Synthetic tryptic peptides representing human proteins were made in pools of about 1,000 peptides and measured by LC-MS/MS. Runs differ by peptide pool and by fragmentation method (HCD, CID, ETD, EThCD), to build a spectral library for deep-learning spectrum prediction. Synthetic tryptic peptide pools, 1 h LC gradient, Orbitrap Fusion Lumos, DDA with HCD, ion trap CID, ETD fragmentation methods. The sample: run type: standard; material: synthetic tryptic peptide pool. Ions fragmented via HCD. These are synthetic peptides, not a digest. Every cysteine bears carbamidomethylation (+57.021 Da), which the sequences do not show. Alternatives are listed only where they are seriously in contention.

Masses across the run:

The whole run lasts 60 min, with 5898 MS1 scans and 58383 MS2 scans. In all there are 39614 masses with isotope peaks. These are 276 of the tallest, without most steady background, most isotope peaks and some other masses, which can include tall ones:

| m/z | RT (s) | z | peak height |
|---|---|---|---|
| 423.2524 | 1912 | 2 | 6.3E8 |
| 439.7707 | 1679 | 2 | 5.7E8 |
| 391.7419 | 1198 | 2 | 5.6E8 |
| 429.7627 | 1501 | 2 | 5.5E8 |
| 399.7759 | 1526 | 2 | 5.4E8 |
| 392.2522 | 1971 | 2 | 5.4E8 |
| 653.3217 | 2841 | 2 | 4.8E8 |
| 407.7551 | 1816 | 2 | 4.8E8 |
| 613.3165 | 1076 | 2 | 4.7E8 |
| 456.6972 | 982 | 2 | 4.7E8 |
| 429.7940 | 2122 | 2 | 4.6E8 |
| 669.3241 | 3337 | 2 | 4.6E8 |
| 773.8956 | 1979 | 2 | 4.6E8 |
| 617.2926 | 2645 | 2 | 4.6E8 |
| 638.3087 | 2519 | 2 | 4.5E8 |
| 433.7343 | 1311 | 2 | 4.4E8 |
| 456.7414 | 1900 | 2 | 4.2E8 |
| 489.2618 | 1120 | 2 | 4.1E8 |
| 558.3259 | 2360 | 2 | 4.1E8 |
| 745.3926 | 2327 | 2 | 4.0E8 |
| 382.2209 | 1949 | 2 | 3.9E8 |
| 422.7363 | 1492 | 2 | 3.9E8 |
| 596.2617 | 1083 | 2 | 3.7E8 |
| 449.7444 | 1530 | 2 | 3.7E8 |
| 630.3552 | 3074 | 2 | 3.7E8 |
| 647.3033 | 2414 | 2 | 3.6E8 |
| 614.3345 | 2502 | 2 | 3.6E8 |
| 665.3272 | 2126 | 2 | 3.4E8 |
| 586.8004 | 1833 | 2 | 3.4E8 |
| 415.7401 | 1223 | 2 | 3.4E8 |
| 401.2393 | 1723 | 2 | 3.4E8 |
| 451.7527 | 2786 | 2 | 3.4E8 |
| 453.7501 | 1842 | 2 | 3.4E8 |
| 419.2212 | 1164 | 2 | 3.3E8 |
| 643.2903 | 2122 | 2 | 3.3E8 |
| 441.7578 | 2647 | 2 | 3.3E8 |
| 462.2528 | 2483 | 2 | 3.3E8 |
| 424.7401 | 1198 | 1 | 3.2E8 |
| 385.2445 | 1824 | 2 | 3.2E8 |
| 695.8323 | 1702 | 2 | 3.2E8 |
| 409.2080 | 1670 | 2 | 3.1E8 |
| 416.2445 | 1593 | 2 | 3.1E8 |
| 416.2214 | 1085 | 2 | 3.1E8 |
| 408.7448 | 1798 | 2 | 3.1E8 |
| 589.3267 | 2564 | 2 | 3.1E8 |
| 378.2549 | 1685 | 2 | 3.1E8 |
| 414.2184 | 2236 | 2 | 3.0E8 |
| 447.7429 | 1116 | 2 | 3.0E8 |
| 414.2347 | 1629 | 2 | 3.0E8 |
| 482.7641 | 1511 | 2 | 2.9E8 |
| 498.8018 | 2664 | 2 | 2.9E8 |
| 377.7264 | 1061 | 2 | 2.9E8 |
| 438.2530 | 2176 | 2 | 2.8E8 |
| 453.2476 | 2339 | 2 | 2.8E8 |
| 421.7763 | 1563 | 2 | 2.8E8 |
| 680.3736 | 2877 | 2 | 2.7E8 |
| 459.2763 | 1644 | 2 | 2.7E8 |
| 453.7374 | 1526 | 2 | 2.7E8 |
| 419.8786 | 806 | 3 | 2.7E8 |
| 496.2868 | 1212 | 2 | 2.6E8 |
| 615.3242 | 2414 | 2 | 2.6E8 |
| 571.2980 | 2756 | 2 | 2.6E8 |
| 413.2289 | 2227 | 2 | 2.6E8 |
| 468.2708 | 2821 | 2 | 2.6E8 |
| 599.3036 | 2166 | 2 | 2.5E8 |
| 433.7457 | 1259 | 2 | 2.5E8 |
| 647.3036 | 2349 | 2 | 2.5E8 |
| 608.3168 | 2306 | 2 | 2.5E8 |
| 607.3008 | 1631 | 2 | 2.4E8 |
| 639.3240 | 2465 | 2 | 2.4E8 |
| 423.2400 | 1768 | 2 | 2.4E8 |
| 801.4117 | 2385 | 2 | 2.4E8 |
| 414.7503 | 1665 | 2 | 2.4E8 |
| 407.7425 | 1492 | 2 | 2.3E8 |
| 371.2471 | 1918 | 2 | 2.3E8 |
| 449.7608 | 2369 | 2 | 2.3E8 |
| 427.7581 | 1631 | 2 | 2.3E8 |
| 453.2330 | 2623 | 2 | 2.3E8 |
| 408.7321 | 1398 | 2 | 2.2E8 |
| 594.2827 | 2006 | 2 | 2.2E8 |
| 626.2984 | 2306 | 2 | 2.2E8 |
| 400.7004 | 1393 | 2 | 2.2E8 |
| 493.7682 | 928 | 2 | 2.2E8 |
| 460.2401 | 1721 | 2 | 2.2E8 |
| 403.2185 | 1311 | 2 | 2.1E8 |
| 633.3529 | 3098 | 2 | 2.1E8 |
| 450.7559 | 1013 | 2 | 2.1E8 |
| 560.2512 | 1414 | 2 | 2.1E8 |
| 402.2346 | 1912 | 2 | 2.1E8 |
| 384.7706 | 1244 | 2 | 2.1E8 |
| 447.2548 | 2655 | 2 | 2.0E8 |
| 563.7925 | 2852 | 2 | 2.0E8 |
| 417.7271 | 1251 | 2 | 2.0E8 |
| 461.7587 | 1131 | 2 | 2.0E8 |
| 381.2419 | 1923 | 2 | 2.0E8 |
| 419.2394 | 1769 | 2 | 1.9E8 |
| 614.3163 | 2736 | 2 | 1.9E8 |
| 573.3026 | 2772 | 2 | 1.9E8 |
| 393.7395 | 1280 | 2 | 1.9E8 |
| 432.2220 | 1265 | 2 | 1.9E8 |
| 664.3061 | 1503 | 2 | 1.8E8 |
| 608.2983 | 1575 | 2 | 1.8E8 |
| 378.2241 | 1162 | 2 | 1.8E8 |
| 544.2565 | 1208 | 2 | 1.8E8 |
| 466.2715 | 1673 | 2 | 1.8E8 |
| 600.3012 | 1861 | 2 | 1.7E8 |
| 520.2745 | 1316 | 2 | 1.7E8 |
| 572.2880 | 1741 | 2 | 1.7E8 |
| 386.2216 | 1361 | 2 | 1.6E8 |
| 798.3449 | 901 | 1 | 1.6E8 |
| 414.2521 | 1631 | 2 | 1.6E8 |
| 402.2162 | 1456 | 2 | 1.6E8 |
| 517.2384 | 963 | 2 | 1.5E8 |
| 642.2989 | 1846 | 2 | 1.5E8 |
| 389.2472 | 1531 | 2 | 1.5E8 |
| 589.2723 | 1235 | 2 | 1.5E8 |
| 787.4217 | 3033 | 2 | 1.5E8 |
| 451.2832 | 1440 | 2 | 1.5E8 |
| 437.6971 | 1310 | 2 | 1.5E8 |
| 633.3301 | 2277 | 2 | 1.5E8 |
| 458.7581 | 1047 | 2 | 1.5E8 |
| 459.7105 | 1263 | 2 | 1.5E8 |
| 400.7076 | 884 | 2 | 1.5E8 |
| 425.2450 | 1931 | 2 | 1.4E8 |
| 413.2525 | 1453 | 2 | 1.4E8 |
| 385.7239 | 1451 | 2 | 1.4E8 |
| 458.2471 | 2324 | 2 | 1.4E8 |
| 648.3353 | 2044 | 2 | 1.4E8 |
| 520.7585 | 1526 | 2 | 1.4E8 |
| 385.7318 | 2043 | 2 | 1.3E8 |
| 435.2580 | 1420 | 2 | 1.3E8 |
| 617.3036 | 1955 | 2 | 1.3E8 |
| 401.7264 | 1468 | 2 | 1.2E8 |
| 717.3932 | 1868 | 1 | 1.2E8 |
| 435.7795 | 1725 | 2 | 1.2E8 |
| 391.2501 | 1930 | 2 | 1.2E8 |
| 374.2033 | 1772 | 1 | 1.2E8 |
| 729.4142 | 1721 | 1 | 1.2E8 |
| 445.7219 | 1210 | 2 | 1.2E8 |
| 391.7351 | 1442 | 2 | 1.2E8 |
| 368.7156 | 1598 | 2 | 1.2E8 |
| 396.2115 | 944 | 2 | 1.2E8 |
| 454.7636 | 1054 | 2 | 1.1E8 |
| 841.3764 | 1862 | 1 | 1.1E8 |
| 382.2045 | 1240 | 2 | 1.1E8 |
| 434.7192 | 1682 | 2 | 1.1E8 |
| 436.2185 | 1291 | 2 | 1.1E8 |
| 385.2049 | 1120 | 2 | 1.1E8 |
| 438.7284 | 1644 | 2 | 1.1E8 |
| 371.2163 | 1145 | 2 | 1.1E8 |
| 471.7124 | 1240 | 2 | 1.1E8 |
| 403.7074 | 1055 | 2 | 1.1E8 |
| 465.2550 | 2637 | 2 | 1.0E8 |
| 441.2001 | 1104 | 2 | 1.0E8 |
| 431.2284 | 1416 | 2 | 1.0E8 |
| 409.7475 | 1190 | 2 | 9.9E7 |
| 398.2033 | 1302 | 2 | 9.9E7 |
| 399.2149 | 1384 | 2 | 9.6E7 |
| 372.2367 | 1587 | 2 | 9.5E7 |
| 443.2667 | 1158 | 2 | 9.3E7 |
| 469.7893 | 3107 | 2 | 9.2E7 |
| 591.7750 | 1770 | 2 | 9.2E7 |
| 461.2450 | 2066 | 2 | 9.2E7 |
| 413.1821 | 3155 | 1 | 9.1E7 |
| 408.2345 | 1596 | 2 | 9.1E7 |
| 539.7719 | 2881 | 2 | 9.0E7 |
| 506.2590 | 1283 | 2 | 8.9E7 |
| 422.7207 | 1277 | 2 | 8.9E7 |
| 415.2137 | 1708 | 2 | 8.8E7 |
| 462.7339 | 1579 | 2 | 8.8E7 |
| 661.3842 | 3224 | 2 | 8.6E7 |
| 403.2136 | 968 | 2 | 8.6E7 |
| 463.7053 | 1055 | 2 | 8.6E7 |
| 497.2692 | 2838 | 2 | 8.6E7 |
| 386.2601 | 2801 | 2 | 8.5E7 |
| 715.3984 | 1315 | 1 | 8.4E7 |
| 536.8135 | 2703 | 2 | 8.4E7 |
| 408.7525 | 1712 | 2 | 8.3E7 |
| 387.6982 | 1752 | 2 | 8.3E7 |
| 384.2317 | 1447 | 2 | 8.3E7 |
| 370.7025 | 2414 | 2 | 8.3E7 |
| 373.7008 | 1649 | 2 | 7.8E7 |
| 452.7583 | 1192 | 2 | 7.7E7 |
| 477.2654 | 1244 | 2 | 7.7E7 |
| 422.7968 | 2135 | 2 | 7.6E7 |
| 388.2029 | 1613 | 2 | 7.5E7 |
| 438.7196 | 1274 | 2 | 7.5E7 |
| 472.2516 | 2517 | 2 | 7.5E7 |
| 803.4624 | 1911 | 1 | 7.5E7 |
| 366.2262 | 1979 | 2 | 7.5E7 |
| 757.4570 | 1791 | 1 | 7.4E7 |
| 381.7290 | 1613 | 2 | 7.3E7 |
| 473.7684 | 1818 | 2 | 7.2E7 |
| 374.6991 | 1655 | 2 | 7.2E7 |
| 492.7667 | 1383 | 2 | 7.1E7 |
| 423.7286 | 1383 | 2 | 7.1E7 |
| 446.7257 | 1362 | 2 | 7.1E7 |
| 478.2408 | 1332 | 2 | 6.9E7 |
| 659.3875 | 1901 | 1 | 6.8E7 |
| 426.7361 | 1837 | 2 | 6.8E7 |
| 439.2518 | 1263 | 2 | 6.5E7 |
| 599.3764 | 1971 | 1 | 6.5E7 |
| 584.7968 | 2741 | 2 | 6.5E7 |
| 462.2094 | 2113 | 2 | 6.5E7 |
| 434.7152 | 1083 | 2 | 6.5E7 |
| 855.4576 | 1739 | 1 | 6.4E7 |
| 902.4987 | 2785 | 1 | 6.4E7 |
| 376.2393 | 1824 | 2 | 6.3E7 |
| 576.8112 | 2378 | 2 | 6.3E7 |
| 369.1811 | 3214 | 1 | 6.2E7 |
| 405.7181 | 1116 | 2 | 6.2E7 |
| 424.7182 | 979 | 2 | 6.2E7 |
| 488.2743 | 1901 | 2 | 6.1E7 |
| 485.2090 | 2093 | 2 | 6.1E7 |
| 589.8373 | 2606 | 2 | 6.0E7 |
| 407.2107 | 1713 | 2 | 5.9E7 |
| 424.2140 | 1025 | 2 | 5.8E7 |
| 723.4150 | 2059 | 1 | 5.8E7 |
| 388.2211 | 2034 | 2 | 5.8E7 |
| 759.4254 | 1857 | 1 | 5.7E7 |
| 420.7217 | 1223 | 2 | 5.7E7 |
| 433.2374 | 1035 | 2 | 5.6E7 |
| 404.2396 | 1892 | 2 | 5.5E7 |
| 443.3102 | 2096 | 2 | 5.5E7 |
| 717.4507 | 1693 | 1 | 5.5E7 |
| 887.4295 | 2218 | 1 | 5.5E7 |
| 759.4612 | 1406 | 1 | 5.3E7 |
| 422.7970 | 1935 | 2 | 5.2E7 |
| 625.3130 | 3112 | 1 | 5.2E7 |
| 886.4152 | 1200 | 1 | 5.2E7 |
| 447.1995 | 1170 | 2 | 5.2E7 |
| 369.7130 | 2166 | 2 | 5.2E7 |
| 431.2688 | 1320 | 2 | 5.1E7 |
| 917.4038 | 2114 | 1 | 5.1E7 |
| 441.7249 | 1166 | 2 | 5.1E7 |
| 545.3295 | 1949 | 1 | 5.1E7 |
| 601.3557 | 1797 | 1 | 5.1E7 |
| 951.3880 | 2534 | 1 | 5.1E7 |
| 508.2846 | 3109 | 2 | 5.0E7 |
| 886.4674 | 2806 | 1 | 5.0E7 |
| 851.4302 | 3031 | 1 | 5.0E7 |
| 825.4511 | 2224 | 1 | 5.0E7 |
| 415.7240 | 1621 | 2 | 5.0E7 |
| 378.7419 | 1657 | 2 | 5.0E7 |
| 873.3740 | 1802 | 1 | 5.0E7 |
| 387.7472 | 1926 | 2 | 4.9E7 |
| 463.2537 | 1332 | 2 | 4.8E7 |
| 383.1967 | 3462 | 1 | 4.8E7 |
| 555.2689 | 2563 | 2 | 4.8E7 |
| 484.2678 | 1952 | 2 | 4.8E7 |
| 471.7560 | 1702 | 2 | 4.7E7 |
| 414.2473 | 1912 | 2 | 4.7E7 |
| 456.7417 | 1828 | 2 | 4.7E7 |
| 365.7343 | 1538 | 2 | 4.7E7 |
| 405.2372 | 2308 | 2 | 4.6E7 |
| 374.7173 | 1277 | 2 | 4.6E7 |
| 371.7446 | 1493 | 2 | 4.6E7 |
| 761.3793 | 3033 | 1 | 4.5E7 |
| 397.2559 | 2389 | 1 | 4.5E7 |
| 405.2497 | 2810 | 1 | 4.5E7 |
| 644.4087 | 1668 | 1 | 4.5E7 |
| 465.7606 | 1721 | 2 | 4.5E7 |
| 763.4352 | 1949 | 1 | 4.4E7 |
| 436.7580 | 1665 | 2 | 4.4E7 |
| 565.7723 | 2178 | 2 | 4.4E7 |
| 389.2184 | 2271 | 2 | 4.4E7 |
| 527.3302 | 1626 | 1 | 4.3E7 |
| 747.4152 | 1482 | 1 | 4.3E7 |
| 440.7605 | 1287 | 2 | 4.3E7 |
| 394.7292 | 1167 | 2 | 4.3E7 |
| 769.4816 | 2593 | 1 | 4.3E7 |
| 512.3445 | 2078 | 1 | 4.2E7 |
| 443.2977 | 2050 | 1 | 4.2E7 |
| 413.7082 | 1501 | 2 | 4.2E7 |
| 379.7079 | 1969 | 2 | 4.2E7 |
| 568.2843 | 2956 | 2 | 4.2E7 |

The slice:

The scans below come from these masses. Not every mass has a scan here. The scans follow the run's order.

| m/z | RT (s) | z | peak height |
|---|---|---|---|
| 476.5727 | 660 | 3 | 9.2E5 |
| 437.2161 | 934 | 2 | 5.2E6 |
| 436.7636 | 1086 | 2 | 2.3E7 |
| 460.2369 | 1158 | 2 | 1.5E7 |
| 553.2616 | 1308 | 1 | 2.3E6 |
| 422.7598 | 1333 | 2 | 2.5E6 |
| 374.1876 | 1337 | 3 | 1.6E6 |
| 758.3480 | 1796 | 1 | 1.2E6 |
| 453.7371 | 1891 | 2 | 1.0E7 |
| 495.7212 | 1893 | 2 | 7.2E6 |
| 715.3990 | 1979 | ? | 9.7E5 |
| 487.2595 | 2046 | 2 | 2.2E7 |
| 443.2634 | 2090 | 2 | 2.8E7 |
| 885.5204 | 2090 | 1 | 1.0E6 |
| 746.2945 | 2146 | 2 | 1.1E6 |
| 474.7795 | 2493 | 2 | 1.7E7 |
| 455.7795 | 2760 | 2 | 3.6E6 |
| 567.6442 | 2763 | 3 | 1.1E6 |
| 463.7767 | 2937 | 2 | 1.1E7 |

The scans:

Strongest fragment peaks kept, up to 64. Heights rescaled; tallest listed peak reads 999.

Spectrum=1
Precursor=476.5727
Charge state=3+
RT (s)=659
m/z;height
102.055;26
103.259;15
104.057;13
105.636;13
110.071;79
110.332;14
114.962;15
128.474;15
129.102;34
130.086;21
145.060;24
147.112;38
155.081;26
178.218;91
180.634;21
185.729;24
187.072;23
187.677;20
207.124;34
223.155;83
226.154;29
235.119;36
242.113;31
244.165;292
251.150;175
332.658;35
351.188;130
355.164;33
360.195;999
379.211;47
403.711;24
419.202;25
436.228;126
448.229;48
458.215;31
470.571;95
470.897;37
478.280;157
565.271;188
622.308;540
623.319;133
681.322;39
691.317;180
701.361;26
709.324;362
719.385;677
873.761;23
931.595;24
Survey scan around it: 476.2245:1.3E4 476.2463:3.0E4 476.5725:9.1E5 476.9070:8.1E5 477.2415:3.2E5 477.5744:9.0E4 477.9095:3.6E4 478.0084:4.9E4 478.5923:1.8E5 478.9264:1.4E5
Peptide candidates:
1) HLQGEGSPGSPHPK [0.99]
Peak labels: 102.055 immonium E, 110.071 immonium H, 129.102 y1-H2O, 130.086 y1-NH3, 145.060 int(GS), 147.112 y1, 155.081 int(PG), 187.072 int(GE), 207.124 int(PH-CO), 223.155 a2, 226.154 y2-H2O, 235.119 int(PH), 242.113 int(GSP), 244.165 y2, 251.150 b2, 351.188 y7-H2O^2, 355.164 b7^2, 360.195 y7^2, 379.211 b3, 403.711 y8^2, 419.202 b4-NH3, 436.228 b4, 470.571 prec-H2O^3, 470.897 prec-NH3^3, 478.280 y4, 565.271 b5, 691.317 b7-H2O, 701.361 y7-H2O, 709.324 b7, 719.385 y7

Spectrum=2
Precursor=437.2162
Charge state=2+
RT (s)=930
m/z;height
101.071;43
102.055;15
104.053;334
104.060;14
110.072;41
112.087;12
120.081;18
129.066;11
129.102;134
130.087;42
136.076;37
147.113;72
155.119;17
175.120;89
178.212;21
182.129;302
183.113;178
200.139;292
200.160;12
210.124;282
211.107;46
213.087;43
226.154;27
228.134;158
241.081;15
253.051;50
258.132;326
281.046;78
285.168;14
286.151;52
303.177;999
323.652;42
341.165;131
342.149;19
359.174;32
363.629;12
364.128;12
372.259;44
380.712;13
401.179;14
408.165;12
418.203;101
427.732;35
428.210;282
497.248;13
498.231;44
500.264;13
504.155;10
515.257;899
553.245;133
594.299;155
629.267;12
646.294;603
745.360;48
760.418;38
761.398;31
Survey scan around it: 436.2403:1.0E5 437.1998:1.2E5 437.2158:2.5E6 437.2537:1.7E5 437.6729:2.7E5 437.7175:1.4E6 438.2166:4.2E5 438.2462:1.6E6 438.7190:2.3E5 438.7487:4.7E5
Peptide candidates:
1) QVMPDQR [0.99]
Peak labels: 101.071 a1, 104.053 immonium M, 112.087 immonium R-NH3, 175.120 y1, 200.139 a2, 210.124 b2-H2O, 211.107 b2-NH3, 213.087 int(PD), 228.134 b2, 258.132 y4^2, 285.168 y2-H2O, 286.151 y2-NH3, 303.177 y2, 323.652 y5^2, 341.165 b3-H2O, 342.149 b3-NH3, 359.174 b3, 401.179 y3-NH3, 418.203 y3, 428.210 prec-H2O^2, 497.248 y4-H2O, 498.231 y4-NH3, 515.257 y4, 553.245 b5-H2O, 629.267 y5-NH3, 646.294 y5, 745.360 y6

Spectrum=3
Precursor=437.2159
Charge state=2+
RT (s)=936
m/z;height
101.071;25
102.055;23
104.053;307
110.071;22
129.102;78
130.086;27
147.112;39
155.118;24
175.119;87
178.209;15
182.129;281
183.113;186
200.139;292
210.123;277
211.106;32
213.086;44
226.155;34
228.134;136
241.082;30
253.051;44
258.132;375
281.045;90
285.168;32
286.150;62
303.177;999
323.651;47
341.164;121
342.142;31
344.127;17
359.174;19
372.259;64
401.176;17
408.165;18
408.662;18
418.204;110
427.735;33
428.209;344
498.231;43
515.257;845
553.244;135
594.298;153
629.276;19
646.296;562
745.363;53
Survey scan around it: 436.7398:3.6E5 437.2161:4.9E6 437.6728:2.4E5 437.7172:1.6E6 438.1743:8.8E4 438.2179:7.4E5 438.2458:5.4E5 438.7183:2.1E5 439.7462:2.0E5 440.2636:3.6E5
Same precursor as scan 2 and at about the same time. Recurring here: that scan's y1, y2, y3, y4, y4^2, y5, y5^2 and y6.
Peptide candidates:
1) QVMPDQR [0.99]
Peak labels: 101.071 a1, 104.053 immonium M, 175.119 y1, 200.139 a2, 210.123 b2-H2O, 211.106 b2-NH3, 213.086 int(PD), 228.134 b2, 258.132 y4^2, 285.168 y2-H2O, 286.150 y2-NH3, 303.177 y2, 323.651 y5^2, 341.164 b3-H2O, 344.127 int(MPD), 359.174 b3, 401.176 y3-NH3, 418.204 y3, 428.209 prec-H2O^2, 498.231 y4-NH3, 515.257 y4, 553.244 b5-H2O, 629.276 y5-NH3, 646.296 y5, 745.363 y6

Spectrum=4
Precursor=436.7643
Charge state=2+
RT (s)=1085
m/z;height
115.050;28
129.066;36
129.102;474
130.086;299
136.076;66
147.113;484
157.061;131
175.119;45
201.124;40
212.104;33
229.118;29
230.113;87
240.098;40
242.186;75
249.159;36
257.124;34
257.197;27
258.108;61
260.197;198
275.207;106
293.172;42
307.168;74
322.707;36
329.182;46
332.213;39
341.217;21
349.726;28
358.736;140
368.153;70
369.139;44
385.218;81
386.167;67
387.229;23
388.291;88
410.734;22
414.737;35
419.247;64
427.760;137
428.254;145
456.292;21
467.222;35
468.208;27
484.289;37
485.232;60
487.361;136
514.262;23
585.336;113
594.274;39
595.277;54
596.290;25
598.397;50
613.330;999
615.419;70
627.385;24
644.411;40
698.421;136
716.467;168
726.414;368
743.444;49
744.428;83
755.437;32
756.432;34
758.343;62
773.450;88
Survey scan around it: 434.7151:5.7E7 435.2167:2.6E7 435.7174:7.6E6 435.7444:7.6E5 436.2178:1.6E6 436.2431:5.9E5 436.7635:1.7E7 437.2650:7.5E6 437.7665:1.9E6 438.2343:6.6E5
Peptide candidates:
1) [Acetyl]-NTQVLKK [0.85]
2) VERVEIK [0.05]
More than one sequence is compatible with the scan.
Peak labels under the best match: 129.066 a1, 129.102 y1-H2O, 130.086 y1-NH3, 147.113 y1, 157.061 b1, 230.113 a2, 240.098 b2-H2O, 242.186 int(LK), 257.197 y2-H2O, 258.108 b2, 275.207 y2, 329.182 int(TQV), 341.217 int(QVL), 358.736 y6^2, 368.153 b3-H2O, 369.139 b3-NH3, 386.167 b3, 388.291 y3, 427.760 prec-H2O^2, 428.254 prec-NH3^2, 467.222 b4-H2O, 468.208 b4-NH3, 485.232 b4, 487.361 y4, 598.397 y5-NH3, 615.419 y5, 698.421 a6, 716.467 y6, 726.414 b6

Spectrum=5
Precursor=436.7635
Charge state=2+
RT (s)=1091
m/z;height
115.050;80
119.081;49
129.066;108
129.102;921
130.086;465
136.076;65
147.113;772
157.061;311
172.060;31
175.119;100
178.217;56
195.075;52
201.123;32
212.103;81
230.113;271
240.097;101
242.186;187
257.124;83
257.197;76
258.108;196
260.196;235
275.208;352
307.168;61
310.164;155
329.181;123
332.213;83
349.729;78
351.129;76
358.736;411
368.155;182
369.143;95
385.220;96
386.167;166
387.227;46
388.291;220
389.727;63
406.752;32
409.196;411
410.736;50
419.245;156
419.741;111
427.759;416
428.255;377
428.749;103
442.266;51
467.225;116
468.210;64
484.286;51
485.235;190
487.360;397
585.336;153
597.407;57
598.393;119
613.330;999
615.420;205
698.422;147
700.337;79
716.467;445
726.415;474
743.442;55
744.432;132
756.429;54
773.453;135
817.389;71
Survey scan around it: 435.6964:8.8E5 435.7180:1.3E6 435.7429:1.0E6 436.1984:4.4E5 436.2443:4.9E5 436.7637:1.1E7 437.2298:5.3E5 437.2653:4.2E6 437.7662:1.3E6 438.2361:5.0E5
Same precursor as scan 4 and at about the same time. Recurring here: scan 4's b6, y1, y2, y3, y4, y5, y6 and y6^2.
Peptide candidates:
1) [Acetyl]-NTQVLKK [0.85]
2) another sequence or form [0.15]
Peak labels: 129.066 a1, 129.102 y1-H2O, 130.086 y1-NH3, 147.113 y1, 157.061 b1, 230.113 a2, 240.097 b2-H2O, 242.186 int(LK), 257.197 y2-H2O, 258.108 b2, 275.208 y2, 329.181 int(TQV), 349.729 y6-H2O^2, 358.736 y6^2, 368.155 b3-H2O, 369.143 b3-NH3, 386.167 b3, 388.291 y3, 427.759 prec-H2O^2, 428.255 prec-NH3^2, 442.266 int(TQVL), 467.225 b4-H2O, 468.210 b4-NH3, 485.235 b4, 487.360 y4, 598.393 y5-NH3, 615.420 y5, 698.422 a6, 716.467 y6, 726.415 b6

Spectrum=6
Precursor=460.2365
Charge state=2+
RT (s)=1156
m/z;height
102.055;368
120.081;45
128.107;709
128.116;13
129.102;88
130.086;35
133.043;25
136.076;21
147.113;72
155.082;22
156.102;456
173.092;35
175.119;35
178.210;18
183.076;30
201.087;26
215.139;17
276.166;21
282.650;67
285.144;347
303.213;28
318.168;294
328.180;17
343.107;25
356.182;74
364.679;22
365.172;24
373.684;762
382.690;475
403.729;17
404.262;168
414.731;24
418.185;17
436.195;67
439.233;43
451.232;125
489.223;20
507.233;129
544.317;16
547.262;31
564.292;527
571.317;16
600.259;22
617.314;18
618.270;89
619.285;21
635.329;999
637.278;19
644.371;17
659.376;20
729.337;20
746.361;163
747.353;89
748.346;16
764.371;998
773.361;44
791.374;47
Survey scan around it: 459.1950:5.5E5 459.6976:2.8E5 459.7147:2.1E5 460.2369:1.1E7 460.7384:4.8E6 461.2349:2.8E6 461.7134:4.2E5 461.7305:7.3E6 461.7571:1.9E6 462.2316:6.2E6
Peptide candidates:
1) [Acetyl]-LEACTRK [0.85]
2) another sequence or form [0.15]
Peak labels: 102.055 immonium E, 128.107 a1, 129.102 y1-H2O, 130.086 y1-NH3, 133.043 immonium C(cam), 147.113 y1, 156.102 b1, 173.092 int(EA-CO), 183.076 int(EA-H2O), 201.087 int(EA), 282.650 y4^2, 285.144 b2, 303.213 y2, 318.168 y5^2, 356.182 b3, 373.684 y6-H2O^2, 382.690 y6^2, 404.262 y3, 418.185 int(CTR), 451.232 prec-H2O^2, 489.223 int(ACTR), 547.262 y4-NH3, 564.292 y4, 617.314 y5-H2O, 635.329 y5, 746.361 y6-H2O, 764.371 y6, 773.361 b6

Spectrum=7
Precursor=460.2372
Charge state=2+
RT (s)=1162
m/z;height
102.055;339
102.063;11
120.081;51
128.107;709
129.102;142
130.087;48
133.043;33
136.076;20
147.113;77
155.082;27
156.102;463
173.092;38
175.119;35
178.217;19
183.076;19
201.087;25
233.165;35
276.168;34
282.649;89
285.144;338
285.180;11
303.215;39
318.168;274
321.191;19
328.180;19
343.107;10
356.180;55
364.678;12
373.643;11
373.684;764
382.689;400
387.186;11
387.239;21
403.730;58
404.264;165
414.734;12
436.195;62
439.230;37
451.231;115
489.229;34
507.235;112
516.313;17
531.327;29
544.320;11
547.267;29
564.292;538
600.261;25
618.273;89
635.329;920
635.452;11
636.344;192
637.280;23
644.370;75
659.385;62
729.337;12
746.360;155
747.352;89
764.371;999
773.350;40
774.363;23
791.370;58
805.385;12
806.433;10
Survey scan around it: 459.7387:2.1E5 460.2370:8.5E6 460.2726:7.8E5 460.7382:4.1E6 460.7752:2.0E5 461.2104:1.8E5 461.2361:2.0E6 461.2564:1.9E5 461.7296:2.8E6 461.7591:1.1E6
Same precursor as scan 6 and at about the same time. Shared peaks include scan 6's y2, y3, y4, y4^2, y5, y5^2, y6 and y6^2.
Peptide candidates:
1) [Acetyl]-LEACTRK [0.85]
2) another sequence or form [0.15]
Peak labels: 102.055 immonium E, 128.107 a1, 129.102 y1-H2O, 130.087 y1-NH3, 133.043 immonium C(cam), 147.113 y1, 156.102 b1, 173.092 int(EA-CO), 183.076 int(EA-H2O), 201.087 int(EA), 282.649 y4^2, 285.144 b2, 303.215 y2, 318.168 y5^2, 356.180 b3, 373.684 y6-H2O^2, 382.689 y6^2, 387.186 b6^2, 404.264 y3, 451.231 prec-H2O^2, 547.267 y4-NH3, 564.292 y4, 635.329 y5, 746.360 y6-H2O, 747.352 y6-NH3, 764.371 y6

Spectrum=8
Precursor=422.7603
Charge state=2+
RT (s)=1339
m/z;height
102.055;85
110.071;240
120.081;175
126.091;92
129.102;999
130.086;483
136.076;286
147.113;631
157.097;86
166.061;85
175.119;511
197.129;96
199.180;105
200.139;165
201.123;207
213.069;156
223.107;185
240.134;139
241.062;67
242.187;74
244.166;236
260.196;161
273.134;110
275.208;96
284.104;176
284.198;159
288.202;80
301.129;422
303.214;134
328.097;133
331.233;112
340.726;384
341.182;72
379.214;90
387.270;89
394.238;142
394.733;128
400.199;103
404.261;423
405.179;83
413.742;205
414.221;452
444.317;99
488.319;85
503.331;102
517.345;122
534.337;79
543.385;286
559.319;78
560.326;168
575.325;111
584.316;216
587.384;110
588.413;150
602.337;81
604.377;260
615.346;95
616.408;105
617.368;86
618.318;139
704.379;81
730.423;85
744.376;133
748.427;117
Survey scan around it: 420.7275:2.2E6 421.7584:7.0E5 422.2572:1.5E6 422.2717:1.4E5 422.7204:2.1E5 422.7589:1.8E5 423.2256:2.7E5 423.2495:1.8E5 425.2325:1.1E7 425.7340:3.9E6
Peptide candidates:
1) YHVIAIK via the M+1 peak [0.99]
Peak labels: 110.071 immonium H, 129.102 y1-H2O, 130.086 y1-NH3, 136.076 immonium Y, 147.113 y1, 242.187 y2-H2O, 260.196 y2, 273.134 a2, 284.198 int(VIA), 301.129 b2, 331.233 y3, 340.726 y6^2, 400.199 b3, 413.742 prec-NH3^2, 444.317 y4, 543.385 y5, 584.316 b5

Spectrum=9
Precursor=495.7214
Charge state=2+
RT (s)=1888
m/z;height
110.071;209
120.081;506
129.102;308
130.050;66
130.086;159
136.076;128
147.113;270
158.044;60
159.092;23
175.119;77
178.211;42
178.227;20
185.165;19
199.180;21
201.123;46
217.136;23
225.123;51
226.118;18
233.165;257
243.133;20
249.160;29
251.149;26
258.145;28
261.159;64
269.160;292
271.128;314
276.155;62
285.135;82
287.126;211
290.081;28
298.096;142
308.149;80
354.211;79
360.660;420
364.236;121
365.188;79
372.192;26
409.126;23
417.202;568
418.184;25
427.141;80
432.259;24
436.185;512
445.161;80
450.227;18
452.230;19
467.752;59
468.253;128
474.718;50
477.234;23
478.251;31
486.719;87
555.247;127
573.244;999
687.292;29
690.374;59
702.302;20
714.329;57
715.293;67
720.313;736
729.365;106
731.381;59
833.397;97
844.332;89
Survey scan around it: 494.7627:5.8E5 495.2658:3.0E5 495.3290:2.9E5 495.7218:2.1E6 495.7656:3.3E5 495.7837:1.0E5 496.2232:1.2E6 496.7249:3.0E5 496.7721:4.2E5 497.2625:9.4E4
Peptide candidates:
1) [Acetyl]-DLFHCEK [0.85]
2) another sequence or form [0.15]
Peak labels: 110.071 immonium H, 120.081 immonium F, 129.102 y1-H2O, 130.050 a1, 130.086 y1-NH3, 147.113 y1, 158.044 b1, 233.165 int(LF-CO), 243.133 a2, 258.145 y2-H2O, 261.159 int(LF), 271.128 b2, 276.155 y2, 285.135 int(FH), 287.126 y4^2, 290.081 int(CE), 298.096 int(HC), 360.660 y5^2, 409.126 int(HCE-H2O), 417.202 y6^2, 427.141 int(HCE), 436.185 y3, 486.719 prec-H2O^2, 573.244 y4, 687.292 a5, 702.302 y5-H2O, 715.293 b5, 720.313 y5, 833.397 y6, 844.332 b6

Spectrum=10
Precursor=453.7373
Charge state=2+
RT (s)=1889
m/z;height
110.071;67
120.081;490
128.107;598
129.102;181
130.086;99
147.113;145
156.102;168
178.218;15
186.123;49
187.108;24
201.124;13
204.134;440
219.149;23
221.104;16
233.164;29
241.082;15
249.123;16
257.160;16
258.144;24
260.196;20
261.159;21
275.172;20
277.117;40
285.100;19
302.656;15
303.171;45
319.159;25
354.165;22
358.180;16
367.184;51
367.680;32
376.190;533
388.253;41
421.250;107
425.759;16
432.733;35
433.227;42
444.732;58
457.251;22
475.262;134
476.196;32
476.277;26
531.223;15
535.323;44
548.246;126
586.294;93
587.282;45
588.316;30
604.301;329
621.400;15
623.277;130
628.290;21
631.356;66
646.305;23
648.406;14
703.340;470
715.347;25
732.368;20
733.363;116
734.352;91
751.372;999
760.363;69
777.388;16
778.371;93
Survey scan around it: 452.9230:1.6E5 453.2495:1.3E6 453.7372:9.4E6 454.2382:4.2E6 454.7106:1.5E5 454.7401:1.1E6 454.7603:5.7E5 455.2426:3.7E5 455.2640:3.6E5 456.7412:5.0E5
Peptide candidates:
1) [Acetyl]-LFERDGK [0.85]
2) another sequence or form [0.15]
Peak labels: 120.081 immonium F, 128.107 a1, 129.102 y1-H2O, 130.086 y1-NH3, 147.113 y1, 156.102 b1, 186.123 y2-H2O, 187.108 y2-NH3, 204.134 y2, 249.123 int(FE-CO), 277.117 int(FE), 302.656 y5^2, 303.171 b2, 319.159 y3, 367.184 y6-H2O^2, 367.680 y6-NH3^2, 376.190 y6^2, 444.732 prec-H2O^2, 457.251 y4-H2O, 475.262 y4, 548.246 int(FERD), 586.294 y5-H2O, 587.282 y5-NH3, 588.316 b4, 604.301 y5, 703.340 b5, 732.368 a6, 733.363 y6-H2O, 734.352 y6-NH3, 751.372 y6, 760.363 b6

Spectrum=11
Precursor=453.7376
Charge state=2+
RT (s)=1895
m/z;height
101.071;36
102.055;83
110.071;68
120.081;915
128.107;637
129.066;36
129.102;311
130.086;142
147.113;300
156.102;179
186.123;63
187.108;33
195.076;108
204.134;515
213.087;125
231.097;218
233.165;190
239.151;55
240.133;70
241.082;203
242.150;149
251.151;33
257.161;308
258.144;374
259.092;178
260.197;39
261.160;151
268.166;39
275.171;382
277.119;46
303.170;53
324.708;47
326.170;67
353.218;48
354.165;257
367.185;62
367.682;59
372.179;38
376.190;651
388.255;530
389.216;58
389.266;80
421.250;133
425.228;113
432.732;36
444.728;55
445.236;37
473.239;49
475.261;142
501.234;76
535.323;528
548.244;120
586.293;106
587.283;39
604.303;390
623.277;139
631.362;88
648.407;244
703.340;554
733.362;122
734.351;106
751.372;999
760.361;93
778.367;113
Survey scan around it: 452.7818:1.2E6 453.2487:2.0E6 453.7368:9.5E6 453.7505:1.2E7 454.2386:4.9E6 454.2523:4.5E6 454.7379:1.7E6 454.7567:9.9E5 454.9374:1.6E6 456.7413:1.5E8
Same precursor as scan 10 and at about the same time. Shared peaks include scan 10's b5, b6, y1, y2, y4, y5, y6 and y6^2.
Peptide candidates:
1) [Acetyl]-LFERDGK [0.80]
2) another sequence or form [0.20]
Peak labels: 102.055 immonium E, 120.081 immonium F, 128.107 a1, 129.102 y1-H2O, 130.086 y1-NH3, 147.113 y1, 156.102 b1, 186.123 y2-H2O, 187.108 y2-NH3, 204.134 y2, 277.119 int(FE), 303.170 b2, 367.185 y6-H2O^2, 376.190 y6^2, 444.728 prec-H2O^2, 475.261 y4, 548.244 int(FERD), 586.293 y5-H2O, 587.283 y5-NH3, 604.303 y5, 703.340 b5, 733.362 y6-H2O, 734.351 y6-NH3, 751.372 y6, 760.361 b6

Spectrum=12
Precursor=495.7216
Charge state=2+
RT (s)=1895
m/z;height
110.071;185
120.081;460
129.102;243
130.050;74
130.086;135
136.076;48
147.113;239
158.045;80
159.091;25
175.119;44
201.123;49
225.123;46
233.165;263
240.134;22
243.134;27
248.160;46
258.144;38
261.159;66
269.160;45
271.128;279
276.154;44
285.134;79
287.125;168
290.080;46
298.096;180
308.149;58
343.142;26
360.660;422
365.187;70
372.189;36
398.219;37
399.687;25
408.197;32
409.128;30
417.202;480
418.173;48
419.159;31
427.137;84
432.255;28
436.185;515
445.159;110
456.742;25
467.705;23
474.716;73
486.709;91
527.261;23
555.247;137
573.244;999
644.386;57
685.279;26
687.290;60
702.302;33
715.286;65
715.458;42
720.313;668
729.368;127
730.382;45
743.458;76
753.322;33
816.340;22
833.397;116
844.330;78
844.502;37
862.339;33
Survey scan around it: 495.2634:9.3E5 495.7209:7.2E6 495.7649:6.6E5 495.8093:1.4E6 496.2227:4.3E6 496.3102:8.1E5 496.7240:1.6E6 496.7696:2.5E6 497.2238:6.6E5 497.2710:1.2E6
The same precursor as scan 9 and at about the same time. Recurring here: scan 9's y2, y3, y4, y4^2, y5, y5^2, y6 and y6^2.
Peptide candidates:
1) [Acetyl]-DLFHCEK [0.85]
2) another sequence or form [0.15]
Peak labels: 110.071 immonium H, 120.081 immonium F, 129.102 y1-H2O, 130.050 a1, 130.086 y1-NH3, 147.113 y1, 158.045 b1, 233.165 int(LF-CO), 243.134 a2, 258.144 y2-H2O, 261.159 int(LF), 271.128 b2, 276.154 y2, 285.134 int(FH), 287.125 y4^2, 290.080 int(CE), 298.096 int(HC), 360.660 y5^2, 398.219 int(LFH), 408.197 y6-H2O^2, 409.128 int(HCE-H2O), 417.202 y6^2, 418.173 y3-H2O, 419.159 y3-NH3, 427.137 int(HCE), 436.185 y3, 573.244 y4, 687.290 a5, 702.302 y5-H2O, 715.286 b5, 720.313 y5, 833.397 y6, 844.330 b6

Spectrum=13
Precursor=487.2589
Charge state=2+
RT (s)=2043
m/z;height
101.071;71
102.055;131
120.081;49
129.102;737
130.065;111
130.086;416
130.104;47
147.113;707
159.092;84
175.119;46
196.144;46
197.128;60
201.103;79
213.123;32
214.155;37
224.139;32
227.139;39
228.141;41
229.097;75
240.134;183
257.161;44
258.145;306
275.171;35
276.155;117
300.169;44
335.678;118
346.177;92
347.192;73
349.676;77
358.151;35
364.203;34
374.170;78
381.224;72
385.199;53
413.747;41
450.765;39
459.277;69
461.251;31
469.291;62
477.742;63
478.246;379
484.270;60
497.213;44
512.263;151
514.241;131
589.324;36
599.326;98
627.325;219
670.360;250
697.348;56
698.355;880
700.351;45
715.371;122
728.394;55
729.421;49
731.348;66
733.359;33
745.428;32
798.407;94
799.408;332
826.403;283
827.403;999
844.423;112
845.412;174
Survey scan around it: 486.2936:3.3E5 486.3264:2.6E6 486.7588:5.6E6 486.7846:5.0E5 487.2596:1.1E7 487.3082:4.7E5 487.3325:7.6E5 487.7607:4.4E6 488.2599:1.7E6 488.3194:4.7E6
Peptide candidates:
1) [Acetyl]-WRELAEK [0.85]
2) another sequence or form [0.15]
Peak labels: 102.055 immonium E, 129.102 y1-H2O, 130.086 y1-NH3, 130.104 y1-H2O iso1, 147.113 y1, 159.092 immonium W, 201.103 a1, 229.097 b1, 258.145 y2-H2O, 276.155 y2, 347.192 y3, 385.199 b2, 497.213 b3-NH3, 514.241 b3, 589.324 y5, 599.326 a4, 627.325 b4, 698.355 b5, 728.394 y6-NH3, 799.408 a6, 827.403 b6

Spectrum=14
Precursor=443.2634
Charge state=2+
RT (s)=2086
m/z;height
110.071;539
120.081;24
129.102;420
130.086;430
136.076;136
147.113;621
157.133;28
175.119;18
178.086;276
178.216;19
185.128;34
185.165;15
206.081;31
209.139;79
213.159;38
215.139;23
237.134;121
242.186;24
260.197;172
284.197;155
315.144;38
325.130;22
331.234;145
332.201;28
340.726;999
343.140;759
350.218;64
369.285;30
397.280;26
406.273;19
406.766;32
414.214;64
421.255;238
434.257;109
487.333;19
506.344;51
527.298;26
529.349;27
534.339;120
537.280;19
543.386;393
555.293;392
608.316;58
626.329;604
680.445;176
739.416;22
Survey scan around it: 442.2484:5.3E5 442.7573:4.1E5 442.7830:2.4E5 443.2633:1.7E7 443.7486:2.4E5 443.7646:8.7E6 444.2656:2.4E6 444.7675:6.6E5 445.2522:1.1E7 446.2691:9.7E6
Peptide candidates:
1) [Acetyl]-YHVIAIK [0.90]
Peak labels: 110.071 immonium H, 129.102 y1-H2O, 130.086 y1-NH3, 136.076 immonium Y, 147.113 y1, 157.133 int(IA-CO), 178.086 a1, 185.128 int(IA), 185.165 int(VI-CO), 206.081 b1, 209.139 int(HV-CO), 213.159 int(VI), 237.134 int(HV), 242.186 y2-H2O, 260.197 y2, 284.197 int(VIA), 315.144 a2, 325.130 b2-H2O, 331.234 y3, 340.726 y6^2, 343.140 b2, 350.218 int(HVI), 397.280 int(VIAI), 414.214 a3, 421.255 int(HVIA), 434.257 prec-H2O^2, 527.298 a4, 537.280 b4-H2O, 543.386 y5, 555.293 b4, 608.316 b5-H2O, 626.329 b5, 680.445 y6, 739.416 b6

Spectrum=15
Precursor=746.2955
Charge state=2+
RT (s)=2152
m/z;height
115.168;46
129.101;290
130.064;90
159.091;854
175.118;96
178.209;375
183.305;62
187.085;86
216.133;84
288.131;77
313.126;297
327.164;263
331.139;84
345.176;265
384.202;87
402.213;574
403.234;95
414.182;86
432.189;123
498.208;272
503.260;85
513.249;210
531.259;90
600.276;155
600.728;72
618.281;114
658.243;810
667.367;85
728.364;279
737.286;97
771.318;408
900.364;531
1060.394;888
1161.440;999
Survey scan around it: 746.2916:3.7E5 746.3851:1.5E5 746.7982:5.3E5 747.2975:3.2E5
Peptide candidates:
1) GSWTCELCCYR [0.99]
Peak labels: 159.091 immonium W, 175.118 y1, 288.131 int(WT), 313.126 b3-H2O, 331.139 b3, 432.189 b4, 498.208 y3, 658.243 y4, 737.286 prec-H2O^2, 771.318 y5, 900.364 y6, 1060.394 y7, 1161.440 y8

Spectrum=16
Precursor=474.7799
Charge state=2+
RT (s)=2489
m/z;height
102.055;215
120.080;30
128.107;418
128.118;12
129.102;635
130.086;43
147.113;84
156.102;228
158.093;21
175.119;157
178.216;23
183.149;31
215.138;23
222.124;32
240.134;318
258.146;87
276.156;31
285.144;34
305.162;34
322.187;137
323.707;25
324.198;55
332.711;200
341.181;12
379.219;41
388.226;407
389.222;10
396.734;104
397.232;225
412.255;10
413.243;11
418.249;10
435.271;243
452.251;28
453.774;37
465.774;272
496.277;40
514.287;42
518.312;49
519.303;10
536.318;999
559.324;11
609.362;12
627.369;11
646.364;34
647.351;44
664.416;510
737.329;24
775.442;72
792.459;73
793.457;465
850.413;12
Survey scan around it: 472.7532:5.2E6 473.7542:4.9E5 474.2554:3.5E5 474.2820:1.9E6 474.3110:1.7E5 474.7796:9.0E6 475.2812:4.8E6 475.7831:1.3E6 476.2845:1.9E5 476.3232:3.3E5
Peptide candidates:
1) [Acetyl]-LEKTLFR [0.90]
Peak labels: 102.055 immonium E, 120.080 immonium F, 128.107 a1, 156.102 b1, 158.093 y1-NH3, 175.119 y1, 215.138 int(TL), 240.134 int(EK-H2O), 258.146 int(EK), 285.144 b2, 305.162 y2-NH3, 322.187 y2, 323.707 y5-H2O^2, 324.198 y5-NH3^2, 332.711 y5^2, 388.226 y6-H2O^2, 397.232 y6^2, 413.243 b3, 418.249 y3-NH3, 435.271 y3, 465.774 prec-H2O^2, 496.277 b4-H2O, 514.287 b4, 518.312 y4-H2O, 536.318 y4, 609.362 b5-H2O, 627.369 b5, 664.416 y5, 775.442 y6-H2O, 793.457 y6

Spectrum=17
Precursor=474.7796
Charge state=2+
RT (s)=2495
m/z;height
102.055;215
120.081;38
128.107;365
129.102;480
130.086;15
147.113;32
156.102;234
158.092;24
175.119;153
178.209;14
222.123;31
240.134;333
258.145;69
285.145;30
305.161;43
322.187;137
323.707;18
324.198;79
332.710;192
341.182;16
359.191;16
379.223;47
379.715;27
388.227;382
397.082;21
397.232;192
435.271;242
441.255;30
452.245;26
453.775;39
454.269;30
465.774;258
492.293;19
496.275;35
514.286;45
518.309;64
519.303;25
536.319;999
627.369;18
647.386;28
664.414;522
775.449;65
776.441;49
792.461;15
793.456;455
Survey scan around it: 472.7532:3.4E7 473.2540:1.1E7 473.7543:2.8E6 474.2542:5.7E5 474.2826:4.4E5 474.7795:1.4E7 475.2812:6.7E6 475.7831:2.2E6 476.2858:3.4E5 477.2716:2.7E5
The same precursor as scan 16 and at about the same time. Recurring here: scan 16's y1, y2, y3, y4, y5, y5^2, y6 and y6^2.
Peptide candidates:
1) [Acetyl]-LEKTLFR [0.85]
2) another sequence or form [0.15]
Peak labels: 102.055 immonium E, 120.081 immonium F, 128.107 a1, 156.102 b1, 158.092 y1-NH3, 175.119 y1, 240.134 int(EK-H2O), 258.145 int(EK), 285.145 b2, 305.161 y2-NH3, 322.187 y2, 323.707 y5-H2O^2, 324.198 y5-NH3^2, 332.710 y5^2, 341.182 int(EKT-H2O), 359.191 int(EKT), 388.227 y6-H2O^2, 397.232 y6^2, 435.271 y3, 465.774 prec-H2O^2, 496.275 b4-H2O, 514.286 b4, 518.309 y4-H2O, 536.319 y4, 627.369 b5, 647.386 y5-NH3, 664.414 y5, 775.449 y6-H2O, 793.456 y6

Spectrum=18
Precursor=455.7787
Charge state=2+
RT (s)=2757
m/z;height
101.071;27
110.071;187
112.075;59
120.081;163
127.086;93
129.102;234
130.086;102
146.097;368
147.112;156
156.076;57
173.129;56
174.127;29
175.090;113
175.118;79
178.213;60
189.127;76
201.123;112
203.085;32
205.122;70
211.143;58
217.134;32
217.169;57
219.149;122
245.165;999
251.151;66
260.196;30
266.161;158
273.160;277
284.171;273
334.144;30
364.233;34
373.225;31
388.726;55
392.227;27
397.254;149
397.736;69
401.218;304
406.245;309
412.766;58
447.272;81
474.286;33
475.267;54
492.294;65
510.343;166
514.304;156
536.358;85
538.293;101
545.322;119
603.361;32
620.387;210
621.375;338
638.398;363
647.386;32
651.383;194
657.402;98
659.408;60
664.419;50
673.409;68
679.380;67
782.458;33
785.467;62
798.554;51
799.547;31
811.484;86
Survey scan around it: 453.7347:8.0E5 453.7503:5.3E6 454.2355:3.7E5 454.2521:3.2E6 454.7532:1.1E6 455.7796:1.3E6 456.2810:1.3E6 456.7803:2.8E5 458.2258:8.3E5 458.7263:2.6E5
Peptide candidates:
1) [Delta:H(2)C(2)]-VFQLLHK [0.35]
2) [Delta:H(2)C(2)]-VFQLIHK [0.35]
3) another sequence or form [0.30]
The sequence fits with Ile and with Leu.
Peak labels under the best match: 101.071 immonium Q, 110.071 immonium H, 120.081 immonium F, 129.102 y1-H2O, 130.086 y1-NH3, 147.112 y1, 245.165 a2, 251.151 int(LH), 266.161 y2-H2O, 273.160 b2, 284.171 y2, 364.233 int(LLH), 373.225 a3, 397.254 y3, 401.218 b3, 447.272 prec-NH3^2, 492.294 int(QLLH), 510.343 y4, 514.304 b4, 621.375 y5-NH3, 638.398 y5, 785.467 y6

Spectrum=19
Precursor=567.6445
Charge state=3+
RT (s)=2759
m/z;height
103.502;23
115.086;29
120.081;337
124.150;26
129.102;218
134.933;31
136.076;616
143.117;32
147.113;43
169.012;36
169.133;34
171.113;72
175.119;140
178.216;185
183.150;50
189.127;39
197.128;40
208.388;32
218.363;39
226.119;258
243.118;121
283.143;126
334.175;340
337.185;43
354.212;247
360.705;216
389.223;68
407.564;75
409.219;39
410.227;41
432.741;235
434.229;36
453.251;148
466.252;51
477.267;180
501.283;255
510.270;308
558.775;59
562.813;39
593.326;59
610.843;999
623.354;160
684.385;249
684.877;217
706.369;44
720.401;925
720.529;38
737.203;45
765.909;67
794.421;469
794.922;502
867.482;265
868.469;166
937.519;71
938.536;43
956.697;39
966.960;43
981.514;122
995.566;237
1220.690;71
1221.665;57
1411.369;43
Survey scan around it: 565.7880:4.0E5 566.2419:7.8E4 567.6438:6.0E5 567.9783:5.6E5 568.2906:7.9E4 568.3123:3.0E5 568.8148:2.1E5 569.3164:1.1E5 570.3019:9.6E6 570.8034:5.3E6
Peptide candidates:
1) LGYFPQKFPLTSFR [0.99]
Peak labels: 120.081 immonium F, 136.076 immonium Y, 143.117 a2, 171.113 b2, 175.119 y1, 226.119 int(PQ), 334.175 b3, 354.212 int(PQK), 360.705 y6^2, 409.219 y3, 501.283 int(FPQK), 510.270 y4, 610.843 y10^2, 623.354 y5, 684.385 y11^2, 720.401 y6, 765.909 y12^2, 794.421 y13^2, 794.922 y13^2 iso1, 867.482 y7, 981.514 b8, 995.566 y8, 1220.690 y10

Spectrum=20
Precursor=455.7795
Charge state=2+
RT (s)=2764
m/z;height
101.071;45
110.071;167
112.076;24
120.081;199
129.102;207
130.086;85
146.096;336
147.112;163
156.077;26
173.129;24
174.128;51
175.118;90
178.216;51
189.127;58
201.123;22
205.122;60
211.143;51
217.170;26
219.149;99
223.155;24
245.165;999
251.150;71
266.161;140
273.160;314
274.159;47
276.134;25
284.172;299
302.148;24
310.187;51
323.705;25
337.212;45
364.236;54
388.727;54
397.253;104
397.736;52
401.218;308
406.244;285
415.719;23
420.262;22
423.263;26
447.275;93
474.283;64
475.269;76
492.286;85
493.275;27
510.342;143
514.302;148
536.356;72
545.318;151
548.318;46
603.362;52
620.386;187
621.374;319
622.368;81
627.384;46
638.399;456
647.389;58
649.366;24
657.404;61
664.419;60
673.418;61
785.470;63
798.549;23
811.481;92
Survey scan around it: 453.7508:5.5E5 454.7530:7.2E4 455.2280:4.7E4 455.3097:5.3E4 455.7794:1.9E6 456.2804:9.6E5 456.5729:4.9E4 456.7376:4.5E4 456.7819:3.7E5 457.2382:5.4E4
Peptide candidates:
1) [Delta:H(2)C(2)]-VFQLLHK [0.35]
2) [Delta:H(2)C(2)]-VFQLIHK [0.35]
3) another sequence or form [0.30]
The sequence fits with Ile and with Leu.
Peak labels under the best match: 101.071 immonium Q, 110.071 immonium H, 120.081 immonium F, 129.102 y1-H2O, 130.086 y1-NH3, 147.112 y1, 223.155 int(LH-CO), 245.165 a2, 251.150 int(LH), 266.161 y2-H2O, 273.160 b2, 276.134 int(FQ), 284.172 y2, 364.236 int(LLH), 397.253 y3, 401.218 b3, 510.342 y4, 514.302 b4, 621.374 y5-NH3, 627.384 b5, 638.399 y5, 785.470 y6

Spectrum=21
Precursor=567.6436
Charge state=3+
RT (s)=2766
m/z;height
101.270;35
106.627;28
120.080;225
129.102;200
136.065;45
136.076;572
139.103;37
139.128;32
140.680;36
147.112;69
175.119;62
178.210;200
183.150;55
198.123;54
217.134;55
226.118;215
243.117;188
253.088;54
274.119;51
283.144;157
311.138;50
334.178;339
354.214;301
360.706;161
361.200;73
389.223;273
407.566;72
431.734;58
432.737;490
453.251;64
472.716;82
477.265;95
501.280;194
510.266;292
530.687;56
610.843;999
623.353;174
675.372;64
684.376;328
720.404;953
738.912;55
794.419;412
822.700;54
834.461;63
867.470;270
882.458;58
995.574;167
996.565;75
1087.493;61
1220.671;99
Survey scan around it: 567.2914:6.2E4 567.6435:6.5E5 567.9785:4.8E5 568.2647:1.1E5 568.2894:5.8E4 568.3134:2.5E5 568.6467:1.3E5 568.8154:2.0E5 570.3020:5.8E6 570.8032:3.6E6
Same precursor as scan 19 and at about the same time. Recurring here: scan 19's y6, y6^2, y7, y8, y10, y10^2, y11^2 and y13^2.
Peptide candidates:
1) LGYFPQKFPLTSFR [0.99]
Peak labels: 120.080 immonium F, 136.076 immonium Y, 175.119 y1, 198.123 int(PQ-CO), 226.118 int(PQ), 283.144 int(YF-CO), 311.138 int(YF), 334.178 b3, 354.214 int(PQK), 360.706 y6^2, 501.280 int(FPQK), 510.266 y4, 610.843 y10^2, 623.353 y5, 675.372 y11-H2O^2, 684.376 y11^2, 720.404 y6, 794.419 y13^2, 834.461 b7, 867.470 y7, 995.574 y8, 1220.671 y10

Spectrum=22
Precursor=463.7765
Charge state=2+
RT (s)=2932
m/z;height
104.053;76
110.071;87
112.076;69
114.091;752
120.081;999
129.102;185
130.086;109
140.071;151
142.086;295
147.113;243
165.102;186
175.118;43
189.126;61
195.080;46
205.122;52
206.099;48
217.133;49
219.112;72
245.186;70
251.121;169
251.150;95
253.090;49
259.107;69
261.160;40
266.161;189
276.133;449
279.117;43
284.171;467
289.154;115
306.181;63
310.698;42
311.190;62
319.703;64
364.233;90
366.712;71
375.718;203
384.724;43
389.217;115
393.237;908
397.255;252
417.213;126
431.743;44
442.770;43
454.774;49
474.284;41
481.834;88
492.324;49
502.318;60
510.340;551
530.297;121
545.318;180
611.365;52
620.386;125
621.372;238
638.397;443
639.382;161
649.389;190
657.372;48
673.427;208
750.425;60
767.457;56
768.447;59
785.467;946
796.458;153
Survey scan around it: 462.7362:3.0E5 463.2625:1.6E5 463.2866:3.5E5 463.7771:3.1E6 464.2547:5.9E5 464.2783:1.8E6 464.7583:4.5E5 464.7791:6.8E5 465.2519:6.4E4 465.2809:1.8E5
Peptide candidates:
1) [Acetyl]-VFQLLHK [0.45]
2) [Acetyl]-VFQLIHK [0.45]
The sequence fits with Ile and with Leu.
Peak labels under the best match: 110.071 immonium H, 114.091 a1, 120.081 immonium F, 129.102 y1-H2O, 130.086 y1-NH3, 142.086 b1, 147.113 y1, 251.150 int(LH), 261.160 a2, 266.161 y2-H2O, 276.133 int(FQ), 284.171 y2, 289.154 b2, 311.190 y5-NH3^2, 319.703 y5^2, 364.233 int(LLH), 384.724 y6-NH3^2, 389.217 a3, 393.237 y6^2, 397.255 y3, 417.213 b3, 454.774 prec-H2O^2, 510.340 y4, 530.297 b4, 621.372 y5-NH3, 638.397 y5, 768.447 y6-NH3, 785.467 y6

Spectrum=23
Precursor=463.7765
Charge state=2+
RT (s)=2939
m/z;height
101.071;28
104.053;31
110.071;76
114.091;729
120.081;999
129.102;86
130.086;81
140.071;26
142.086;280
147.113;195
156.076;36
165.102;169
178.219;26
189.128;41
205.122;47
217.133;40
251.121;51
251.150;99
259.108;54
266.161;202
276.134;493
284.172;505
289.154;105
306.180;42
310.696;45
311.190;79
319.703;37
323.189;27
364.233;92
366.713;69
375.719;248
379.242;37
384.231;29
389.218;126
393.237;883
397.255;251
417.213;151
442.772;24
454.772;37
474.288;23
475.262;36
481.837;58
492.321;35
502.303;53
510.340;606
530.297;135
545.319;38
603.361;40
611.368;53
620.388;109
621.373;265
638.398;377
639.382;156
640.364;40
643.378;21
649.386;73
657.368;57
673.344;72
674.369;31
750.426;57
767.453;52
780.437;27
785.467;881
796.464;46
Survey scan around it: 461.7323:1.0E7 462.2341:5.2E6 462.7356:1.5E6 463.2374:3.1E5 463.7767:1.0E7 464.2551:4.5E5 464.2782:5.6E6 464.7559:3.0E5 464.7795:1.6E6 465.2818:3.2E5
Peptide candidates:
1) [Acetyl]-VFQLLHK [0.45]
2) [Acetyl]-VFQLIHK [0.45]
The sequence fits with Ile and with Leu.
Peak labels under the best match: 101.071 immonium Q, 110.071 immonium H, 114.091 a1, 120.081 immonium F, 129.102 y1-H2O, 130.086 y1-NH3, 142.086 b1, 147.113 y1, 251.150 int(LH), 266.161 y2-H2O, 276.134 int(FQ), 284.172 y2, 289.154 b2, 311.190 y5-NH3^2, 319.703 y5^2, 364.233 int(LLH), 379.242 y3-H2O, 389.218 a3, 393.237 y6^2, 397.255 y3, 417.213 b3, 454.772 prec-H2O^2, 502.303 a4, 510.340 y4, 530.297 b4, 621.373 y5-NH3, 638.398 y5, 643.378 b5, 780.437 b6, 785.467 y6

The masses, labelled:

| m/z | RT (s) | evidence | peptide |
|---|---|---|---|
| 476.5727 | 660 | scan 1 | HLQGEGSPGSPHPK |
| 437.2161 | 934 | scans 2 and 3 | QVMPDQR |
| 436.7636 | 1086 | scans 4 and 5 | [Acetyl]-NTQVLKK |
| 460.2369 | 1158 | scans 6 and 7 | [Acetyl]-LEACTRK |
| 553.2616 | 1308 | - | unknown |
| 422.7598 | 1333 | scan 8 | YHVIAIK via the M+1 peak |
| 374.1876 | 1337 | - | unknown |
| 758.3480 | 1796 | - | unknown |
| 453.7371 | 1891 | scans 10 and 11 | [Acetyl]-LFERDGK |
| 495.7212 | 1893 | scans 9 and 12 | [Acetyl]-DLFHCEK |
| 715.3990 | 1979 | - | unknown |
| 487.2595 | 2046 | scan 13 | [Acetyl]-WRELAEK |
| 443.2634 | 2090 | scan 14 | [Acetyl]-YHVIAIK |
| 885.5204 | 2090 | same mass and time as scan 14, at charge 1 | [Acetyl]-YHVIAIK |
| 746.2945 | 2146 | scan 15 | GSWTCELCCYR |
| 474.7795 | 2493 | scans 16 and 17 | [Acetyl]-LEKTLFR |
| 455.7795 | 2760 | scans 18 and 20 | [Delta:H(2)C(2)]-VFQLLHK (only a guess) |
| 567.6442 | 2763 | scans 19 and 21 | LGYFPQKFPLTSFR |
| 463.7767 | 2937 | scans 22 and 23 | [Acetyl]-VFQLLHK (I or L uncertain) |